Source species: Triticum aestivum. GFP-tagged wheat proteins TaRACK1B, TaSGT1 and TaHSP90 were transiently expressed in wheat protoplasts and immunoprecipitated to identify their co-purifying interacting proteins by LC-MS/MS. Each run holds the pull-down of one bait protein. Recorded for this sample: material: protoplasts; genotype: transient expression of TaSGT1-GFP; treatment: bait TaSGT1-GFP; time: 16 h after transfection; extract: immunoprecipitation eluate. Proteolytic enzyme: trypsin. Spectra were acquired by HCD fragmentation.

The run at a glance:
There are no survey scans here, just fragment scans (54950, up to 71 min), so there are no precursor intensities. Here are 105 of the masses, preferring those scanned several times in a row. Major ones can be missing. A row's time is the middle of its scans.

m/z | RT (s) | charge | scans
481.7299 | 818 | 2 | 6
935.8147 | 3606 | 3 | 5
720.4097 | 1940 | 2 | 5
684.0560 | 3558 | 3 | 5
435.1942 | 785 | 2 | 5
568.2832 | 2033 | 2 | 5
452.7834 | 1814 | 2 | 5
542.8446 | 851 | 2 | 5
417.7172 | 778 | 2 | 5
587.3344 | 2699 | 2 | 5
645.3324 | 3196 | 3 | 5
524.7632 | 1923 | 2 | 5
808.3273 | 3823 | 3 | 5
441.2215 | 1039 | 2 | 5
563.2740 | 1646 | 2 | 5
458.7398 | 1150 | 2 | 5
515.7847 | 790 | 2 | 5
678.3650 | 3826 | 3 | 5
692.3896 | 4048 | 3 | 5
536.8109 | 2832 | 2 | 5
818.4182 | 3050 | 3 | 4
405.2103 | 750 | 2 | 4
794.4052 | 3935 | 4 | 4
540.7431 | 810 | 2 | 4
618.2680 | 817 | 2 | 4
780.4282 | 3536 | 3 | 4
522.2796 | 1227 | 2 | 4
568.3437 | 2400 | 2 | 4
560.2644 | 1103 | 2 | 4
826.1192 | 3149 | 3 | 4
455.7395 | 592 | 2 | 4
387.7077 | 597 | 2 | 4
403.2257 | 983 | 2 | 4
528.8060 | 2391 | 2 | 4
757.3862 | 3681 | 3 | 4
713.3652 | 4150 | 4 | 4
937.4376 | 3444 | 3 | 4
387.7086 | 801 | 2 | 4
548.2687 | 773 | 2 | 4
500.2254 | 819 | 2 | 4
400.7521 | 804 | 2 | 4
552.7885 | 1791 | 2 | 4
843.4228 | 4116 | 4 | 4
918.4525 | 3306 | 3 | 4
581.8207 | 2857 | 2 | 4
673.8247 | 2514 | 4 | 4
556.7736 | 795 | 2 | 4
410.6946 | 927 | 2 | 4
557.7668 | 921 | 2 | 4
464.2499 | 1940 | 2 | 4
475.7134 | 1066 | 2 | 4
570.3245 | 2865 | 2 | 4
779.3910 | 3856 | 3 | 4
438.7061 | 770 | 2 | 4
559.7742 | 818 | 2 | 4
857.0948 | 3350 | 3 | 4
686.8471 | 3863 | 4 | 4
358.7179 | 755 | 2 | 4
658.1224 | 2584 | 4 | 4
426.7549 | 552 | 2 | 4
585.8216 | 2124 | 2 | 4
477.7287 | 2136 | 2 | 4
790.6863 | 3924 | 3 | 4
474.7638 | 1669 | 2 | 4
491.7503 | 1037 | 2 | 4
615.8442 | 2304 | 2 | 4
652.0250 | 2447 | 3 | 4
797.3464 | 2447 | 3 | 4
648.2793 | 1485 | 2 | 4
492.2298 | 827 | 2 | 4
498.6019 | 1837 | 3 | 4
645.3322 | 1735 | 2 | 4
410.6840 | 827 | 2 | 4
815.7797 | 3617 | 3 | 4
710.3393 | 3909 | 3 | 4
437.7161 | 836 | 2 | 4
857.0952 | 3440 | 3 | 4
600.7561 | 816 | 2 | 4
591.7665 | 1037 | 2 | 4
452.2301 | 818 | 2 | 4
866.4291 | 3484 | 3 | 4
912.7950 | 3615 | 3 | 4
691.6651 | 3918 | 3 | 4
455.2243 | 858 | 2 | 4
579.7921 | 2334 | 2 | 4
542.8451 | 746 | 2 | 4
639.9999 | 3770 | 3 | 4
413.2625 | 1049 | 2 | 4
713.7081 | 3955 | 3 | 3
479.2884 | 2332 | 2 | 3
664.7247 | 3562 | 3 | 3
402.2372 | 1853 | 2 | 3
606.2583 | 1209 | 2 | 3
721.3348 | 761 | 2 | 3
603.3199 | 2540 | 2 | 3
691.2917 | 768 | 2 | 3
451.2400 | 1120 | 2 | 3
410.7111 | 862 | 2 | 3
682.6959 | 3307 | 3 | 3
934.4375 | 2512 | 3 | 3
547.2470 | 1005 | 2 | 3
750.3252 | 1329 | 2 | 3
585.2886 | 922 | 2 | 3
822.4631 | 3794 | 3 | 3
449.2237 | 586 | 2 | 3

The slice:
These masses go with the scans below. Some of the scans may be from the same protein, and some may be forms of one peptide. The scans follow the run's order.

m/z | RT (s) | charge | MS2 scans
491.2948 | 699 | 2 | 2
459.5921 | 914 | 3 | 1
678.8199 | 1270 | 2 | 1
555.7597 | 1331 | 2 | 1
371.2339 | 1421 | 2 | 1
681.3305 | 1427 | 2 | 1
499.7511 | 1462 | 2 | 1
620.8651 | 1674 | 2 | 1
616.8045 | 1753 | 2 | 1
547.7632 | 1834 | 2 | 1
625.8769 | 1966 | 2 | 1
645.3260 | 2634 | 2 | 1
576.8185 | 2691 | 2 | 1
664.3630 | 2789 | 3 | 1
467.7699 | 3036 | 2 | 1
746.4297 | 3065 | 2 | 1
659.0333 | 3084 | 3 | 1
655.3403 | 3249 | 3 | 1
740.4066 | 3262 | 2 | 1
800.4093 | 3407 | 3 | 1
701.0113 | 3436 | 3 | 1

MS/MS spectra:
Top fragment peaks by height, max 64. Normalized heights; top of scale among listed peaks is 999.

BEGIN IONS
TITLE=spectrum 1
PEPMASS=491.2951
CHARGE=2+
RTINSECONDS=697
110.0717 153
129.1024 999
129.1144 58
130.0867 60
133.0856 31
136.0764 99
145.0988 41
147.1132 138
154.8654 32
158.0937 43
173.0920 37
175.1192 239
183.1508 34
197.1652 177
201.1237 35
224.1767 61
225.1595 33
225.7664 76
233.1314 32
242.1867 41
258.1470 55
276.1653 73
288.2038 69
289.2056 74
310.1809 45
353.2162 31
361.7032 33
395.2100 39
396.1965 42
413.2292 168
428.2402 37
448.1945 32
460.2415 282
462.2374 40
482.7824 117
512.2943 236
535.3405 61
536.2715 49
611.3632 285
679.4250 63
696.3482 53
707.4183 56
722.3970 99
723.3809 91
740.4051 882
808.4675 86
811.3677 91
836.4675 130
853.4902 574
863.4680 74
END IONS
Matches:
  KLEVVHTR (99%)
Fragment assignments:
mz,ion
740.4051,y6+
853.4902,y7+
611.3632,y5+
175.1192,y1+
512.2943,y4+
413.2292,y3+
110.0717,immonium H
836.4675,y7-NH3+
482.7824,p-NH3++
722.3970,y6-H2O+
723.3809,y6-NH3+
276.1653,y2+
224.1767,b2-H2O+
129.1144,immonium R
158.0937,y1-NH3+
396.1965,y3-NH3+
242.1867,b2+
361.7032,y6-H2O++
225.1595,b2-NH3+
353.2162,b3-H2O+

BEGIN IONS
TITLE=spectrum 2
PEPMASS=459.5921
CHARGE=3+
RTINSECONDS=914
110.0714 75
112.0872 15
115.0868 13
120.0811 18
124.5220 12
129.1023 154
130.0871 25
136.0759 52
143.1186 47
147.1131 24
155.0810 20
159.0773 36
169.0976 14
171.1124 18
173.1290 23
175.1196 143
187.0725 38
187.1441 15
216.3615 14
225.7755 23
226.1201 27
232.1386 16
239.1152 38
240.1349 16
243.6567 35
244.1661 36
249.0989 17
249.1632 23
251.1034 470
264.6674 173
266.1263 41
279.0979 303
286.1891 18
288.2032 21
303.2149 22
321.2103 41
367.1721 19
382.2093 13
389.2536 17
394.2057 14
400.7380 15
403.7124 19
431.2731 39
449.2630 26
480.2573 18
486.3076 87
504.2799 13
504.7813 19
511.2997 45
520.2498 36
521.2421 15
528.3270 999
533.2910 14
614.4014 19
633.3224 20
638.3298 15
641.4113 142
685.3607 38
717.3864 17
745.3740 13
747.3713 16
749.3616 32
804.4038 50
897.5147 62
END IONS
Matches:
  LTHQPGEKPTLR (90%)
Fragment assignments:
mz,ion
175.1196,y1+
486.3076,y4+
110.0714,immonium H
897.5147,y8+
243.6567,y4++
449.2630,y8++
288.2032,y2+
504.7813,y9-NH3++
614.4014,y5+
480.2573,b4+
389.2536,y3+
187.1441,a2+
400.7380,y7++
112.0872,immonium R-NH3
745.3740,b7-H2O+
504.2799,y9-H2O++

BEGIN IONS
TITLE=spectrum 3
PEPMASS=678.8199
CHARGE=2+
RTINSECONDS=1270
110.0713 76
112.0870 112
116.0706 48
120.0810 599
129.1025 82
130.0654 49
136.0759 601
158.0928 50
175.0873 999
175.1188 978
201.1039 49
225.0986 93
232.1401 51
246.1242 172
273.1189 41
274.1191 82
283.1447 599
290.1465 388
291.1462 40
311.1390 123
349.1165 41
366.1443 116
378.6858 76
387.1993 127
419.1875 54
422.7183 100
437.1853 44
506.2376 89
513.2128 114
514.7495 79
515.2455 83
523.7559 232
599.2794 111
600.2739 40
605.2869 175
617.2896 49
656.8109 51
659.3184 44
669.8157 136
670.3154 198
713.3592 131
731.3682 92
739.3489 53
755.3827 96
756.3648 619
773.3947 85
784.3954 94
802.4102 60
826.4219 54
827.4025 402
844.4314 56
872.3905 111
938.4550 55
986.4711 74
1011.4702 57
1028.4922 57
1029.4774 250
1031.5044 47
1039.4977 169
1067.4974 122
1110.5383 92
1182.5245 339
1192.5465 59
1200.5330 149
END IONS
Matches:
  FYW[+15.9949]APTREDR (90%)
Fragment assignments:
mz,ion
175.1188,y1+
756.3648,y6-NH3+
136.0759,immonium Y
120.0810,immonium F
283.1447,a2+
827.4025,y7-NH3+
290.1465,y2+
1182.5245,b9+
1029.4774,y8-NH3+
523.7559,y8++
670.3154,p-H2O++ isotope
605.2869,y9++
246.1242,internal-W[+15.9949]A-CO
1039.4977,a8+
669.8157,p-H2O++
387.1993,y6++
311.1390,b2+
1067.4974,b8+
366.1443,internal-YW[+15.9949]
513.2128,b3+
112.0870,immonium R-NH3
599.2794,internal-PTRED
422.7183,y7++
755.3827,y6-H2O+
773.3947,y6+
515.2455,y8-NH3++
274.1191,internal-W[+15.9949]A
514.7495,y8-H2O++
378.6858,y6-NH3++
1192.5465,y9-NH3+
1028.4922,y8-H2O+
844.4314,y7+
938.4550,b7+
419.1875,y3+
826.4219,y7-H2O+
158.0928,y1-NH3+
437.1853,internal-YW[+15.9949]A
659.3184,y5-NH3+
273.1189,y2-NH3+

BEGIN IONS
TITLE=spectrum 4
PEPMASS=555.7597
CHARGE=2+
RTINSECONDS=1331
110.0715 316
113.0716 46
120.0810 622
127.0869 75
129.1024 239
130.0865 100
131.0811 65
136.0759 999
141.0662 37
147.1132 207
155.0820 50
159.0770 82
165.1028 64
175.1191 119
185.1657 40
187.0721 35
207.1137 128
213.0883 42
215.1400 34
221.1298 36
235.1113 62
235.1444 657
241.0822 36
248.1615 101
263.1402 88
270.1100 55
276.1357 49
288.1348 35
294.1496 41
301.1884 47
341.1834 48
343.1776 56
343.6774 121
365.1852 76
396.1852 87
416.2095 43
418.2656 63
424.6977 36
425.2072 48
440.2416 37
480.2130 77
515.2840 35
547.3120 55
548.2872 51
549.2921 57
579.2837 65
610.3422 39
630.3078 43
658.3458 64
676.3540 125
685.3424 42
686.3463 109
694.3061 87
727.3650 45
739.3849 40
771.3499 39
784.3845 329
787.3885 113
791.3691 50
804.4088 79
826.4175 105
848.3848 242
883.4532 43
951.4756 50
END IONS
Matches:
  YVGPDVDAM[+15.9949]K (99%)
Fragment assignments:
mz,ion
136.0759,immonium Y
235.1444,a2+
784.3845,y8-CH4SO+
848.3848,y8+
129.1024,y1-H2O+
147.1132,y1+
130.0865,y1-NH3+
263.1402,b2+
396.1852,y7++
694.3061,y6+
480.2130,y4+
365.1852,y3+
579.2837,y5+
270.1100,internal-GPD
791.3691,y7+
301.1884,y3-CH4SO+
727.3650,y7-CH4SO+
630.3078,y6-CH4SO+
883.4532,y9-CH4SO+
294.1496,y2+
424.6977,y8++
515.2840,y5-CH4SO+

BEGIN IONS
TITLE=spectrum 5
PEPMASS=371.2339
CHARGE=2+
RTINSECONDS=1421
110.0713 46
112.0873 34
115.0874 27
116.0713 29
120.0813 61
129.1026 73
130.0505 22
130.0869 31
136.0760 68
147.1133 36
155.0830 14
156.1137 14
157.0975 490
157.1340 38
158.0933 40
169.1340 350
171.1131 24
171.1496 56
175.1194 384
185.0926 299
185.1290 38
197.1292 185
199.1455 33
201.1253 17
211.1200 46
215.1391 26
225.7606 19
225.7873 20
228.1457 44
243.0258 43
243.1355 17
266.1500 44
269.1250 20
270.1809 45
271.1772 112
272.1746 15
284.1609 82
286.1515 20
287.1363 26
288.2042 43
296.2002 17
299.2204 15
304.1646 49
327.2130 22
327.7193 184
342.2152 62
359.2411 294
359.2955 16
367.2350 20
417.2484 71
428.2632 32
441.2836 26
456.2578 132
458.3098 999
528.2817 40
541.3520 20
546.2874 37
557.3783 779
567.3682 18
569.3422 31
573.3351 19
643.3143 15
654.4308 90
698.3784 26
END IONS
Matches:
  SPVVALR (95%)
Fragment assignments:
mz,ion
458.3098,y4+
557.3783,y5+
157.0975,a2+
175.1194,y1+
169.1340,internal-PV-CO
185.0926,b2+
359.2411,y3+
197.1292,internal-PV
327.7193,y6++
271.1772,y2-NH3+
654.4308,y6+
284.1609,b3+
342.2152,y3-NH3+
171.1496,internal-VV-CO
270.1809,internal-VVA
266.1500,b3-H2O+
288.2042,y2+
158.0933,y1-NH3+
157.1340,internal-AL-CO
185.1290,internal-AL
112.0873,immonium R-NH3
199.1455,internal-VV
441.2836,y4-NH3+
171.1131,internal-VA
367.2350,internal-PVVA
296.2002,internal-PVV

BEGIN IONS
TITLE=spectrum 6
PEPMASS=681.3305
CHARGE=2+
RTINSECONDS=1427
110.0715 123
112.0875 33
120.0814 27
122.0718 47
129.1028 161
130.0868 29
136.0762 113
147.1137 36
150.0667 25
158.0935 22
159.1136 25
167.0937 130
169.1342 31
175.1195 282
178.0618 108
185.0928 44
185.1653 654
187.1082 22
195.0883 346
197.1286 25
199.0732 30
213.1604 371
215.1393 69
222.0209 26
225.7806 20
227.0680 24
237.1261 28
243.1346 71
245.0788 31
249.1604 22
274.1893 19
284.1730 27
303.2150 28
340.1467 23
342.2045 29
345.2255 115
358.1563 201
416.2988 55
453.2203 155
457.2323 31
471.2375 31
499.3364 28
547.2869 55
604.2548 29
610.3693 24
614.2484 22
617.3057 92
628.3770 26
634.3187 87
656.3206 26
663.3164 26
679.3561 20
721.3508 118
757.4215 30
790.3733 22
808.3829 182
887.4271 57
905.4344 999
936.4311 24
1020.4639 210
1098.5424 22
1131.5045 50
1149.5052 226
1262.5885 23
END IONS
Matches:
  VLEDPSSSSDAVR (99%)
Fragment assignments:
mz,ion
905.4344,y9+
185.1653,a2+
213.1604,b2+
175.1195,y1+
1149.5052,y11+
1020.4639,y10+
808.3829,y8+
453.2203,y9++
721.3508,y7+
345.2255,y3+
634.3187,y6+
243.1346,internal-LE
215.1393,internal-LE-CO
887.4271,y9-H2O+
547.2869,y5+
1131.5045,y11-H2O+
185.0928,internal-PS
112.0875,immonium R-NH3
245.0788,internal-ED
457.2323,b4+
342.2045,b3+
227.0680,internal-ED-H2O
1262.5885,y12+
790.3733,y8-H2O+
158.0935,y1-NH3+
274.1893,y2+

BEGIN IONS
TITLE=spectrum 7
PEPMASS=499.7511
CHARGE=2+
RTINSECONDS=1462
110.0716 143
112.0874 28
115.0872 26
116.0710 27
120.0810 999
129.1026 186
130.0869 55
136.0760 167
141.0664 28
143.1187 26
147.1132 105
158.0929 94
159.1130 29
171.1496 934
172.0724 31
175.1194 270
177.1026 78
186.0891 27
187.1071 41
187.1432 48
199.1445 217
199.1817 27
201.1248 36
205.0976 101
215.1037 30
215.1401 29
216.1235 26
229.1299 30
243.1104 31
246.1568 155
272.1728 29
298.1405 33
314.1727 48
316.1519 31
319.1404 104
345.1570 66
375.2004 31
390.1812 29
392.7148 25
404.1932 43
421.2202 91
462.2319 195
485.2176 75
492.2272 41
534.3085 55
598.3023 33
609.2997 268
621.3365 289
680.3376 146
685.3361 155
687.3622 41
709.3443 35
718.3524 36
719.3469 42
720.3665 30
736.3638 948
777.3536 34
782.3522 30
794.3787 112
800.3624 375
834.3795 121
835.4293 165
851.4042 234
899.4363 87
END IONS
Matches:
  VVDSLYM[+15.9949]R (99%)
Fragment assignments:
mz,ion
736.3638,y6-CH4SO+
171.1496,a2+
800.3624,y6+
621.3365,y5-CH4SO+
175.1194,y1+
199.1445,b2+
136.0760,immonium Y
835.4293,y7-CH4SO+
685.3361,y5+
158.0929,y1-NH3+
421.2202,y3-CH4SO+
899.4363,y7+
485.2176,y3+
534.3085,y4-CH4SO+
314.1727,b3+
598.3023,y4+
298.1405,internal-DSL-H2O
316.1519,internal-DSL
782.3522,y6-H2O+
112.0874,immonium R-NH3

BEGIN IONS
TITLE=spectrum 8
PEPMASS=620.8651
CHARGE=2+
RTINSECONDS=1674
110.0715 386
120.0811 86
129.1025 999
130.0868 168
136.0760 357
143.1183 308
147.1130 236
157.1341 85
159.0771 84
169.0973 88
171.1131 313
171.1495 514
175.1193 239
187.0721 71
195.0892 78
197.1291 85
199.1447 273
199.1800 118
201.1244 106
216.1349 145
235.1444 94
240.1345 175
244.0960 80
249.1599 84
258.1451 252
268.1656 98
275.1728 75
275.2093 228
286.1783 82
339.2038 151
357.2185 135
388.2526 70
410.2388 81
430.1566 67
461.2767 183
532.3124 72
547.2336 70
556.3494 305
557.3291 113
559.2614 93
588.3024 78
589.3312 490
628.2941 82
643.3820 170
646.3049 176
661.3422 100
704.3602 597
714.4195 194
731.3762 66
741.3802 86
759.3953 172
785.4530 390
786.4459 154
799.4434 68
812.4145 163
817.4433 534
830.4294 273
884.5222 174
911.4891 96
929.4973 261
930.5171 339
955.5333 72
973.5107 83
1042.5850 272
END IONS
Matches:
  VVSAVAASPALQK (99%)
Fragment assignments:
mz,ion
129.1025,y1-H2O+
171.1495,a2+
785.4530,y8+
556.3494,y5+
199.1447,b2+
1042.5850,y11+
258.1451,y2-NH3+
147.1130,y1+
714.4195,y7+
884.5222,y9+
643.3820,y6+
130.0868,y1-NH3+
339.2038,b4-H2O+
357.2185,b4+
268.1656,b3-H2O+
286.1783,b3+
410.2388,internal-PALQ
275.1728,y2+
388.2526,y3+
Probable second peptide in the scan: VAISKDDTVILDGAGEKK (3+), giving b2+ 171.1131, y2+ 275.2093, y4+ 461.2767, y5+ 532.3124, y6+ 589.3312, y7+ 704.3602, y8+ 817.4433, b8+ 830.4294, b9+ 929.4973

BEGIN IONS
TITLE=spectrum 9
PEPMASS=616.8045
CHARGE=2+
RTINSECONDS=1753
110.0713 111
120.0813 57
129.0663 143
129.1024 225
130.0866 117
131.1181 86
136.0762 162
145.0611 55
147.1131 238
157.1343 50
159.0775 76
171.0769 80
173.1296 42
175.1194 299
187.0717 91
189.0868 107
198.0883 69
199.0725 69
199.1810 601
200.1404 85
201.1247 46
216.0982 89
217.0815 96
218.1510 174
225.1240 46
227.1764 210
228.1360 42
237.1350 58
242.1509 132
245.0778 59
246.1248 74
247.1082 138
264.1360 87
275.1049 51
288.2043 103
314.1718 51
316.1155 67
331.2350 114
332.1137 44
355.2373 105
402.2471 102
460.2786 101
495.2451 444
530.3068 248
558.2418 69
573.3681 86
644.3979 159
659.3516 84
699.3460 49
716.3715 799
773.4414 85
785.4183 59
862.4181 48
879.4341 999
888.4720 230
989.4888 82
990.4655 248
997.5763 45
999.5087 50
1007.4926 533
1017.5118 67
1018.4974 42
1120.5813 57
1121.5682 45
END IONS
Matches:
  AGSEDEALEIAK (99%)
Fragment assignments:
mz,ion
147.1131,y1+
888.4720,y8+
129.1024,y1-H2O+
218.1510,y2+
644.3979,y6+
129.0663,b2+
130.0866,y1-NH3+
331.2350,y3+
460.2786,y4+
216.0982,b3+
573.3681,y5+
200.1404,y2-H2O+
773.4414,y7+
198.0883,b3-H2O+
1017.5118,y9+
999.5087,y9-H2O+
201.1247,y2-NH3+
Probable second peptide in the scan: LLQYGEQNIR (2+), giving y1+ 175.1194, b2+ 227.1764, y2+ 288.2043, b3+ 355.2373, y3+ 402.2471, y4+ 530.3068, y5+ 659.3516, y6+ 716.3715, y7+ 879.4341, y8+ 1007.4926, y9+ 1120.5813

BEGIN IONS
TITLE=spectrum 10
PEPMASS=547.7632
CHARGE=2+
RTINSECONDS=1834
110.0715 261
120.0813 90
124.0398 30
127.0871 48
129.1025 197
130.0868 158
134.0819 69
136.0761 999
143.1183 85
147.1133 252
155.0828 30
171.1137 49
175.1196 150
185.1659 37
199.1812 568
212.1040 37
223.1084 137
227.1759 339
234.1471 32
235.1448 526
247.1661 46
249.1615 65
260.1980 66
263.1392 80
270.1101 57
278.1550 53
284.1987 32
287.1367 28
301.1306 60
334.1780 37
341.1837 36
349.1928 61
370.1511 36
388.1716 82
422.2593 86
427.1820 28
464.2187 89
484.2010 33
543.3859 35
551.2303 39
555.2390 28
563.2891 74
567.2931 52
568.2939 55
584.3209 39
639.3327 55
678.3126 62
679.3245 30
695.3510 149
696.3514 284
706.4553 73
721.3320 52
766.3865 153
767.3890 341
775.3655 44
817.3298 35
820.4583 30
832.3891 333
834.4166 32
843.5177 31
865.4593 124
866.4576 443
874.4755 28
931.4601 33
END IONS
Relative to scan 4, this peptide measures about 15.99 Da lighter. The peaks in common include scan 4's b2+ and y1+. Moved by the same mass: scan 4's y2+ to 278.1550, y3+ to 349.1928, y4+ to 464.2187, y5+ to 563.2891, y6+ to 678.3126.
Matches:
  YVGPDVDAMK (99%)
Fragment assignments:
mz,ion
136.0761,immonium Y
235.1448,a2+
832.3891,y8+
147.1133,y1+
129.1025,y1-H2O+
130.0868,y1-NH3+
464.2187,y4+
263.1392,b2+
563.2891,y5+
678.3126,y6+
349.1928,y3+
270.1101,internal-GPD
278.1550,y2+
775.3655,y7+
931.4601,y9+
427.1820,internal-PDVD
Probable second peptide in the scan: LIVAGASAYAR (2+), giving y1+ 175.1196, b2+ 227.1759, y5+ 567.2931, y7+ 695.3510, y8+ 766.3865, y9+ 865.4593

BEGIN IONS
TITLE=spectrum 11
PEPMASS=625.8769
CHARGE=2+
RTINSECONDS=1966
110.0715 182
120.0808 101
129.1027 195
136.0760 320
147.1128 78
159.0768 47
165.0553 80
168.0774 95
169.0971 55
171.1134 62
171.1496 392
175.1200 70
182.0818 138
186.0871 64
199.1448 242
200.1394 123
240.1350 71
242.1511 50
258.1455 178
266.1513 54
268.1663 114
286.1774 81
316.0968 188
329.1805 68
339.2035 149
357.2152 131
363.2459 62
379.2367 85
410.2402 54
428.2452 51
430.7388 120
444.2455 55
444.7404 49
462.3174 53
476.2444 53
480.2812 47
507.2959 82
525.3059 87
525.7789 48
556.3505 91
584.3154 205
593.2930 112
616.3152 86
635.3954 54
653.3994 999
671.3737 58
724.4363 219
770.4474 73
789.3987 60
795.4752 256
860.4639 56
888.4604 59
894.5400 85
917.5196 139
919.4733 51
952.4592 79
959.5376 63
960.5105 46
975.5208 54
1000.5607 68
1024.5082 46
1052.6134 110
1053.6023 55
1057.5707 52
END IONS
Matches:
  VVSAVAAPPALQK (99%)
Fragment assignments:
mz,ion
653.3994,y6+
171.1496,a2+
795.4752,y8+
199.1448,b2+
724.4363,y7+
129.1027,y1-H2O+
258.1455,y2-NH3+
339.2035,b4-H2O+
357.2152,b4+
268.1663,b3-H2O+
1052.6134,y11+
556.3505,y5+
379.2367,internal-PPAL
894.5400,y9+
507.2959,internal-PPALQ
286.1774,b3+
147.1128,y1+
240.1350,internal-AAP
329.1805,internal-SAVA
171.1134,internal-AV
169.0971,internal-AP
266.1513,internal-APP
410.2402,internal-PALQ
242.1511,internal-LQ
159.0768,internal-SA

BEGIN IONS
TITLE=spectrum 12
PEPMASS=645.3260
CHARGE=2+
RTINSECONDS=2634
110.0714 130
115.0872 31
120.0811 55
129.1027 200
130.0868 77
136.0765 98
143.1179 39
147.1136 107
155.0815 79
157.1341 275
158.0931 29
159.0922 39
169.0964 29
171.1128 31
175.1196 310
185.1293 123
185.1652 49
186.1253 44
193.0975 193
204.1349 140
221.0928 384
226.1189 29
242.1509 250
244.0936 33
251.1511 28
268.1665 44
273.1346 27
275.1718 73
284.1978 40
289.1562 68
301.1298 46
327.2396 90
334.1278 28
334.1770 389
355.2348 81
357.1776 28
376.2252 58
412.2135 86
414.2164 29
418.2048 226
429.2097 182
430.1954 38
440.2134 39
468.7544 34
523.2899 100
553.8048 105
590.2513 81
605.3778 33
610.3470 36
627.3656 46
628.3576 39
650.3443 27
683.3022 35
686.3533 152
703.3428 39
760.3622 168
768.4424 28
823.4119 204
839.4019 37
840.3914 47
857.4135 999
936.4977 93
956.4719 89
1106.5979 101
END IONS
Matches:
  GYIVPGLGDAGDR (99%)
Fragment assignments:
mz,ion
857.4135,y9+
334.1770,b3+
221.0928,b2+
175.1196,y1+
418.2048,y4+
193.0975,a2+
429.2097,y9++
760.3622,y8+
136.0765,immonium Y
956.4719,y10+
590.2513,y6+
155.0815,internal-PG
376.2252,internal-YIV
840.3914,y9-NH3+
268.1665,internal-PGL
143.1179,internal-GL-CO
703.3428,y7+
440.2134,internal-PGLGD
839.4019,y9-H2O+
244.0936,internal-GDA
171.1128,internal-GL
158.0931,y1-NH3+
357.1776,internal-LGDA

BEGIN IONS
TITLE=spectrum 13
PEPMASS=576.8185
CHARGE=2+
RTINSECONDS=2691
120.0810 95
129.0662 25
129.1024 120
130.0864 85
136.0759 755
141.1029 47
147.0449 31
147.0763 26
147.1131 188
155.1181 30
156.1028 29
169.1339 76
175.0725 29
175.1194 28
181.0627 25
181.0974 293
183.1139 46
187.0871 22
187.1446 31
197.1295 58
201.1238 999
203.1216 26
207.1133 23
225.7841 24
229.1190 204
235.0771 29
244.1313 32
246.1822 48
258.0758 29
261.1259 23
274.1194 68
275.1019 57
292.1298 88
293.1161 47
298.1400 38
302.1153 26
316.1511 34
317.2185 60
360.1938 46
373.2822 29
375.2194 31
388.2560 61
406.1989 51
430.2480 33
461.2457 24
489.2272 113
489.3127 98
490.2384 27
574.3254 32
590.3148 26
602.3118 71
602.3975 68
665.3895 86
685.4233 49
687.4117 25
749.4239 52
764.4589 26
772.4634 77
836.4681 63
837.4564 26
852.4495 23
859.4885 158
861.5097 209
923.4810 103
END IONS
Matches:
  YQPVYELLK (99%)
Fragment assignments:
mz,ion
136.0759,immonium Y
861.5097,y7+
147.1131,y1+
129.1024,y1-H2O+
292.1298,b2+
665.3895,y5+
130.0864,y1-NH3+
274.1194,b2-H2O+
275.1019,b2-NH3+
406.1989,internal-YEL
360.1938,internal-PVY
373.2822,y3+
764.4589,y6+

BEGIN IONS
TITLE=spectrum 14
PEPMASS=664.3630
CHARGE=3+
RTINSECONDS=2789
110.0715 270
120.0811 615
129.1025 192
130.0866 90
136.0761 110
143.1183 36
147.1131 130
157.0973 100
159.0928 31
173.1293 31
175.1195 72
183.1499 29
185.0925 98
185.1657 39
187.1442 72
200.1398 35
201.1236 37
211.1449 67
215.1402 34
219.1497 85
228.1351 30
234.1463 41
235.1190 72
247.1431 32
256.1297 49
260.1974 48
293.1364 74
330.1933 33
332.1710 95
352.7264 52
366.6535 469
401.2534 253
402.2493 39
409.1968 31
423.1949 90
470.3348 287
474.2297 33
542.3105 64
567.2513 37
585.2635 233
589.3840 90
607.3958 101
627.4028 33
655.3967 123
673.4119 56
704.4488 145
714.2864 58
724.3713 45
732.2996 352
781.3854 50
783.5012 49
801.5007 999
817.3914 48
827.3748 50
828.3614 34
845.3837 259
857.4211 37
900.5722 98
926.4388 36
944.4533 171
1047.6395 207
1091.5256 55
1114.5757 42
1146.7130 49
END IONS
Matches:
  SPASGGQM[+15.9949]LVFVPPHPLIK (90%)
  PSASGGQM[+15.9949]LVFVPPHPLIK (10%)
Two adjacent residues could be the other way round.
Fragment assignments (first sequence):
mz,ion
801.5007,y7+
120.0811,immonium F
732.2996,b8+
470.3348,y4+
110.0715,immonium H
845.3837,b9+
401.2534,y7++
585.2635,b7+
1047.6395,y9+
129.1025,y1-H2O+
944.4533,b10+
704.4488,y6+
147.1131,y1+
655.3967,internal-PPHPLI
607.3958,y5+
157.0973,a2+
900.5722,y8+
185.0925,b2+
332.1710,internal-PPH
130.0866,y1-NH3+
219.1497,internal-VF-CO
235.1190,internal-PH
187.1442,y3++
211.1449,internal-PL
542.3105,internal-PPHPL
714.2864,b8-H2O+
1091.5256,b11+
352.7264,y6++
827.3748,b9-H2O+
781.3854,b9-CH4SO+
256.1297,b3+
1146.7130,y10+
260.1974,y2+
817.3914,a9+
567.2513,b7-H2O+
926.4388,b10-H2O+
828.3614,b9-NH3+
247.1431,internal-VF
228.1351,a3+
183.1499,internal-PL-CO

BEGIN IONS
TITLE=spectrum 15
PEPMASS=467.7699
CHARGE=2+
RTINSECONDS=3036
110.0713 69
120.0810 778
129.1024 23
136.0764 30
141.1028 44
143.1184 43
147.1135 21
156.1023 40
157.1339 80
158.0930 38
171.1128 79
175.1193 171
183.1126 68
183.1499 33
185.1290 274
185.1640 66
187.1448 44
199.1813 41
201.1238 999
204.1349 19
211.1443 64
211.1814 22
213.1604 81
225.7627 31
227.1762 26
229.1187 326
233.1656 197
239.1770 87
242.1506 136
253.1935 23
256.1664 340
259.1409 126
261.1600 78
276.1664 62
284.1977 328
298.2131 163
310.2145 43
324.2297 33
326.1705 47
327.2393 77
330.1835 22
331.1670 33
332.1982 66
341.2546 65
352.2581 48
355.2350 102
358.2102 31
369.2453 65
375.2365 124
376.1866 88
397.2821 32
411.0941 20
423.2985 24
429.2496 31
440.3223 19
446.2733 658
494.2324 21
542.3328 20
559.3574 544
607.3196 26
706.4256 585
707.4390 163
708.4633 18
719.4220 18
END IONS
Matches:
  DLFLAVTR (99%)
Fragment assignments:
mz,ion
201.1238,a2+
120.0810,immonium F
446.2733,y4+
706.4256,y6+
559.3574,y5+
284.1977,internal-LAV
229.1187,b2+
185.1290,internal-LA
233.1656,internal-LF-CO
175.1193,y1+
259.1409,y2-NH3+
375.2365,y3+
376.1866,b3+
157.1339,internal-LA-CO
171.1128,internal-AV
261.1600,internal-LF
332.1982,internal-FLA
276.1664,y2+
143.1184,internal-AV-CO
158.0930,y1-NH3+
429.2496,y4-NH3+
358.2102,y3-NH3+
542.3328,y5-NH3+

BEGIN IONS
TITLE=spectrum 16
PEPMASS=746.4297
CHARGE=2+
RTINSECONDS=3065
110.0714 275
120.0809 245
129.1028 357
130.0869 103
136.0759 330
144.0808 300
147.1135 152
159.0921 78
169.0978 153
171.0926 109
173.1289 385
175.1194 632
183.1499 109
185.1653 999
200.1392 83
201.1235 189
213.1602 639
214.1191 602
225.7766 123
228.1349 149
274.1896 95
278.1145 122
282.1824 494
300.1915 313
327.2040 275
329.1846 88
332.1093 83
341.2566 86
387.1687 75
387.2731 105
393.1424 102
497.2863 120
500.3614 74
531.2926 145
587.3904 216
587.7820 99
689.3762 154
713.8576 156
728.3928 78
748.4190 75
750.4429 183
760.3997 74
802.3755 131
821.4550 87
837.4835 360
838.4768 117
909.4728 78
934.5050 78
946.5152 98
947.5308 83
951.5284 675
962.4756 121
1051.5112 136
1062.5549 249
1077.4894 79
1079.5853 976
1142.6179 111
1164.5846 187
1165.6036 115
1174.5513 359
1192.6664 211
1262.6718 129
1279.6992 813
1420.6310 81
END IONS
Matches:
  IVSIQNSYSLLVR (80%)
  IVSIQNSYSLIVR (20%)
Leucine and isoleucine cannot be told apart here.
Fragment assignments (first sequence):
mz,ion
185.1653,a2+
1079.5853,y9+
1279.6992,y11+
951.5284,y8+
213.1602,b2+
175.1194,y1+
282.1824,b3-H2O+
173.1289,internal-SI-CO
837.4835,y7+
136.0759,immonium Y
300.1915,b3+
1062.5549,y9-NH3+
587.3904,y5+
1192.6664,y10+
201.1235,internal-SI
750.4429,y6+
531.2926,y9-H2O++
1262.6718,y11-NH3+
387.2731,y3+
274.1896,y2+
329.1846,internal-SIQ
934.5050,y8-NH3+
500.3614,y4+

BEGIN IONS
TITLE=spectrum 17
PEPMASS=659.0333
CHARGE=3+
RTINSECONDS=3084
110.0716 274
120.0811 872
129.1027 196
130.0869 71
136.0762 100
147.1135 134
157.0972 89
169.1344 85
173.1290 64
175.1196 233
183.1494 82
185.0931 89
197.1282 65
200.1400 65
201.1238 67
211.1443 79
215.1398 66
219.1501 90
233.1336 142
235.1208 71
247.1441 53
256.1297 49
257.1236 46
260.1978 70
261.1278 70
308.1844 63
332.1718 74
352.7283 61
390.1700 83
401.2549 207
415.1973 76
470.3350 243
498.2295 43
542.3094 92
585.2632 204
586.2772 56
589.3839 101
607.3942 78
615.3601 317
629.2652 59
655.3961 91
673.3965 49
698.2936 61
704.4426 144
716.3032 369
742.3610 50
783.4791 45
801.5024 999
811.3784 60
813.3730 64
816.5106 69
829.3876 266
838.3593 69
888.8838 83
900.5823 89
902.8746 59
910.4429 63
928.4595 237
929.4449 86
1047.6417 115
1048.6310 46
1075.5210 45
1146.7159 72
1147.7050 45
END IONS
Against scan 14, this peptide measures about 15.99 Da lighter. Shared peaks include that scan's y4+, y5+, y6+, y6++, y7+, y7++, y9+ and y10+. Moved by the same mass: scan 14's b8+ to 716.3032, b9+ to 829.3876, b10+ to 928.4595, b11+ to 1075.5210.
Matches:
  SPASGGQMLVFVPPHPLIK (95%)
Fragment assignments:
mz,ion
801.5024,y7+
120.0811,immonium F
716.3032,b8+
110.0716,immonium H
829.3876,b9+
470.3350,y4+
928.4595,b10+
401.2549,y7++
585.2632,b7+
129.1027,y1-H2O+
704.4426,y6+
147.1135,y1+
1047.6417,y9+
542.3094,internal-PPHPL
655.3961,internal-PPHPLI
219.1501,internal-VF-CO
185.0931,b2+
157.0972,a2+
169.1344,internal-VP-CO
183.1494,internal-PL-CO
211.1443,internal-PL
607.3942,y5+
332.1718,internal-PPH
1146.7159,y10+
235.1208,internal-PH
130.0869,y1-NH3+
260.1978,y2+
197.1282,internal-VP
910.4429,b10-H2O+
352.7283,y6++
698.2936,b8-H2O+
811.3784,b9-H2O+
247.1441,internal-VF
256.1297,b3+
1075.5210,b11+
498.2295,internal-PASGGQ

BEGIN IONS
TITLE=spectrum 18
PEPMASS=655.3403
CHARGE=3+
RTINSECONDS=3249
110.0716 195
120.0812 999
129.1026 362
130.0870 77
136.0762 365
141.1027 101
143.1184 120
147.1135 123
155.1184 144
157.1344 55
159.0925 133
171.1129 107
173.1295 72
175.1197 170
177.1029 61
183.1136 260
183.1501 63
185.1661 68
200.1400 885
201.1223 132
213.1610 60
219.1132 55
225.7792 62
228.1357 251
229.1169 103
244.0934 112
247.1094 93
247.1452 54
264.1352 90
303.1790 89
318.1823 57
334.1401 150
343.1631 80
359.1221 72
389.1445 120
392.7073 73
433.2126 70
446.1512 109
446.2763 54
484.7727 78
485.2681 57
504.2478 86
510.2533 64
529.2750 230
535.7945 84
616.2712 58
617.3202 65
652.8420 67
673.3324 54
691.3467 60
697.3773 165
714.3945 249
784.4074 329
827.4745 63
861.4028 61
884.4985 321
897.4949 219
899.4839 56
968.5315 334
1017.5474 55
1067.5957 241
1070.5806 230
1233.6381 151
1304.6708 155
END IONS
Matches:
  NIDAFVAYWGIGKPEQR (99%)
Fragment assignments:
mz,ion
120.0812,immonium F
200.1400,a2+
136.0762,immonium Y
884.4985,y8+
228.1357,b2+
714.3945,y6+
529.2750,y4+
1070.5806,y9+
175.1197,y1+
1304.6708,y11+
1233.6381,y10+
334.1401,internal-DAF
159.0925,immonium W
201.1223,internal-ID-CO
143.1184,internal-VA-CO
171.1129,internal-VA
229.1169,internal-ID
303.1790,y2+
535.7945,y9++
343.1631,b3+
433.2126,internal-DAFV
652.8420,y11++
617.3202,y10++
827.4745,y7+
318.1823,internal-AFV
219.1132,internal-AF
247.1452,internal-FV

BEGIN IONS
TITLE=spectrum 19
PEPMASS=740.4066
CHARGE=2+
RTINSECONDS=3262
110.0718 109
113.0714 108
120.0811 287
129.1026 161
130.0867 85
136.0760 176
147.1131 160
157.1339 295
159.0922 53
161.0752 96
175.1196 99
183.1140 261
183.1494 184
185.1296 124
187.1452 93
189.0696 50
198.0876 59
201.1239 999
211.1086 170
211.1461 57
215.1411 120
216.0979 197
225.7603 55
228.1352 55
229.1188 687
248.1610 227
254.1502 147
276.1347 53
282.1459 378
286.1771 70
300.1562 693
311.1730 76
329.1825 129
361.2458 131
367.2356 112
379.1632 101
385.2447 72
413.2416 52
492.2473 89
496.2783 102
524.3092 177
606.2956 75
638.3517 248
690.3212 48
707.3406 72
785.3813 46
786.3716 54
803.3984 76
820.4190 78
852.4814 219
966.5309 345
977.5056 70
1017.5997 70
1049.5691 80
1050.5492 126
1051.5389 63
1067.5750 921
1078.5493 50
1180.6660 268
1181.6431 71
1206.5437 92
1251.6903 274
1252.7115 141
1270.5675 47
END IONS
Matches:
  EVAITNLTNYLTK (99%)
Fragment assignments:
mz,ion
201.1239,a2+
1067.5750,y9+
300.1562,b3+
229.1188,b2+
282.1459,b3-H2O+
966.5309,y8+
157.1339,internal-AI-CO
1251.6903,y11+
1180.6660,y10+
638.3517,y5+
248.1610,y2+
852.4814,y7+
216.0979,internal-TN
524.3092,y4+
136.0760,immonium Y
211.1086,b2-H2O+
129.1026,y1-H2O+
147.1131,y1+
361.2458,y3+
329.1825,internal-ITN
1050.5492,y9-NH3+
185.1296,internal-AI
215.1411,internal-IT
496.2783,b5-H2O+
379.1632,internal-TNY
187.1452,internal-IT-CO
492.2473,internal-LTNY
130.0867,y1-NH3+
1049.5691,y9-H2O+
311.1730,internal-ITN-H2O
385.2447,a4+
286.1771,internal-AIT
198.0876,internal-TN-H2O
228.1352,internal-NL
413.2416,b4+

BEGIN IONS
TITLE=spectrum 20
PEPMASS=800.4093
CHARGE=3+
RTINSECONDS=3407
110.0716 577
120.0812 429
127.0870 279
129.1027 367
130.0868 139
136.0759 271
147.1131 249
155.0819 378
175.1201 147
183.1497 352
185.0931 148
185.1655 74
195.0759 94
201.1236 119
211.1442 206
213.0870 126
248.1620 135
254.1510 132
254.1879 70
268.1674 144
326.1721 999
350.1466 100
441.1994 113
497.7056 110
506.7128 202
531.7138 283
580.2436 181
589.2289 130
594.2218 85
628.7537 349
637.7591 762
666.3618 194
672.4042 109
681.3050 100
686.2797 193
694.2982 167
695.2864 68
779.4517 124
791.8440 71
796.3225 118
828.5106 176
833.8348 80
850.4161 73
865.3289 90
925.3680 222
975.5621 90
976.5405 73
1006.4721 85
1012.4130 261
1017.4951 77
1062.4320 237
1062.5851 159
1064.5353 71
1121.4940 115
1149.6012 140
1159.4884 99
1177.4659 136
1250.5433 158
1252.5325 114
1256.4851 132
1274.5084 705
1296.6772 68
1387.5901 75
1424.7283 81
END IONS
Matches:
  GPLVDEVHQQFSPWIYQVTR (90%)
Fragment assignments:
mz,ion
110.0716,immonium H
120.0812,immonium F
155.0819,b2+
127.0870,a2+
136.0759,immonium Y
666.3618,y5+
1062.5851,y8+
175.1201,y1+
268.1674,b3+
1149.6012,y9+
779.4517,y6+
1424.7283,y11+
1296.6772,y10+

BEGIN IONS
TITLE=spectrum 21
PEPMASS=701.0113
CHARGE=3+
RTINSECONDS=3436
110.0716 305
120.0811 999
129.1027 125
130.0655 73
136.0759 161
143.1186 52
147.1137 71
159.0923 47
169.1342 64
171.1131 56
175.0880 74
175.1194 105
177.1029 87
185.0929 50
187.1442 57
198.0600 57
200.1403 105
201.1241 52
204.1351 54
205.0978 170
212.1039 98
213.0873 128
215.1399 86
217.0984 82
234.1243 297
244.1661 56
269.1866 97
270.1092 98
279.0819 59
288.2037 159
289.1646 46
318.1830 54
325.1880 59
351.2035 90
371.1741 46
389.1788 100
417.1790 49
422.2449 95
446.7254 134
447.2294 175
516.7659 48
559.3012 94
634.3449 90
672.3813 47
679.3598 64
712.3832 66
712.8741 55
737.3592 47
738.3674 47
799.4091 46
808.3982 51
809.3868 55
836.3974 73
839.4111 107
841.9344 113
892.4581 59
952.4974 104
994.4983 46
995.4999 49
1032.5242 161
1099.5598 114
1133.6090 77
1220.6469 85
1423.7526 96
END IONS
Matches:
  NFPDGFPNLFINNAHDIR (90%)
Fragment assignments:
mz,ion
120.0811,immonium F
110.0716,immonium H
234.1243,a2+
288.2037,y2+
1099.5598,y9+
839.4111,y7+
175.1194,y1+
952.4974,y8+
270.1092,internal-PDG
1423.7526,y12+
712.3832,y12++
325.1880,internal-PNL
417.1790,internal-FPDG

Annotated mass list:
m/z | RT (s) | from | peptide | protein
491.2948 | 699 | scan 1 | KLEVVHTR | superoxide dismutase (A0A9R1GFB7)
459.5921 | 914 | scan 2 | LTHQPGEKPTLR | Eukaryotic translation initiation factor 3 subunit M (A0A9R1IZH7)
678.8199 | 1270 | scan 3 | FYW[+15.9949]APTREDR | -
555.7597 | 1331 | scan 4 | YVGPDVDAM[+15.9949]K | PCI domain-containing protein (A0A3B6JRQ6)
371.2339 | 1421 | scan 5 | SPVVALR | Uncharacterized protein (A0A3B6B8V6)
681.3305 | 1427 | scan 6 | VLEDPSSSSDAVR | a variant or close relative of PCI domain-containing protein (A0A3B6JRQ6)
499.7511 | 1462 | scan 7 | VVDSLYM[+15.9949]R | PCI domain-containing protein (A0A3B6JRQ6)
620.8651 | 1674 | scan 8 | VVSAVAASPALQK | a variant or close relative of uracil phosphoribosyltransferase (A0A9R1DQA8)
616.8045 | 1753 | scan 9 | AGSEDEALEIAK | Eukaryotic translation initiation factor 3 subunit M (A0A9R1IZH7)
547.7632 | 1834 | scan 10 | YVGPDVDAMK | PCI domain-containing protein (A0A3B6JRQ6)
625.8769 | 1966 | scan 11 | VVSAVAAPPALQK | uracil phosphoribosyltransferase (A0A9R1DQA8)
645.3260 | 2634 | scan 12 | GYIVPGLGDAGDR | uracil phosphoribosyltransferase (A0A9R1DQA8)
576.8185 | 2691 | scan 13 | YQPVYELLK | Eukaryotic translation initiation factor 3 subunit M (A0A9R1IZH7)
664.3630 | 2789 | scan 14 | SPASGGQM[+15.9949]LVFVPPHPLIK | uracil phosphoribosyltransferase (A0A9R1DQA8)
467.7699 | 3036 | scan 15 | DLFLAVTR | Eukaryotic translation initiation factor 3 subunit M (A0A9R1IZH7)
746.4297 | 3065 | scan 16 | IVSIQNSYSLLVR (I or L uncertain) | -
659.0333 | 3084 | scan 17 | SPASGGQMLVFVPPHPLIK | uracil phosphoribosyltransferase (A0A9R1DQA8)
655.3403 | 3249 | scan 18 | NIDAFVAYWGIGKPEQR | Eukaryotic translation initiation factor 3 subunit M (A0A9R1IZH7)
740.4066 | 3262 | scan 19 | EVAITNLTNYLTK | a variant or close relative of PCI domain-containing protein (A0A3B6JRQ6)
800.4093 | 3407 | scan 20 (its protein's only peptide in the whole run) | GPLVDEVHQQFSPWIYQVTR | Alpha-mannosidase (A0A3B5ZRE7) (rests on one peptide)
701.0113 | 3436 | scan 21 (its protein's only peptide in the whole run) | NFPDGFPNLFINNAHDIR | ribose-phosphate diphosphokinase (A0A3B6NTZ2) (rests on one peptide)

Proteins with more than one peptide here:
- Scans 2, 9, 13, 15 and 18: 5 peptides of Eukaryotic translation initiation factor 3 subunit M (CFC21_014733, A0A9R1IZH7). These scans cover residues 95-106, 112-123, 168-192 and 265-273 of its 419 residues.
- Scans 4, 6, 7, 10 and 19: 4 peptides of PCI domain-containing protein (LOC123099054, A0A3B6JRQ6) or of its close relatives.
- Scans 8, 11, 12, 14 and 17: 4 peptides of uracil phosphoribosyltransferase (CFC21_012545, A0A9R1DQA8) or of its close relatives.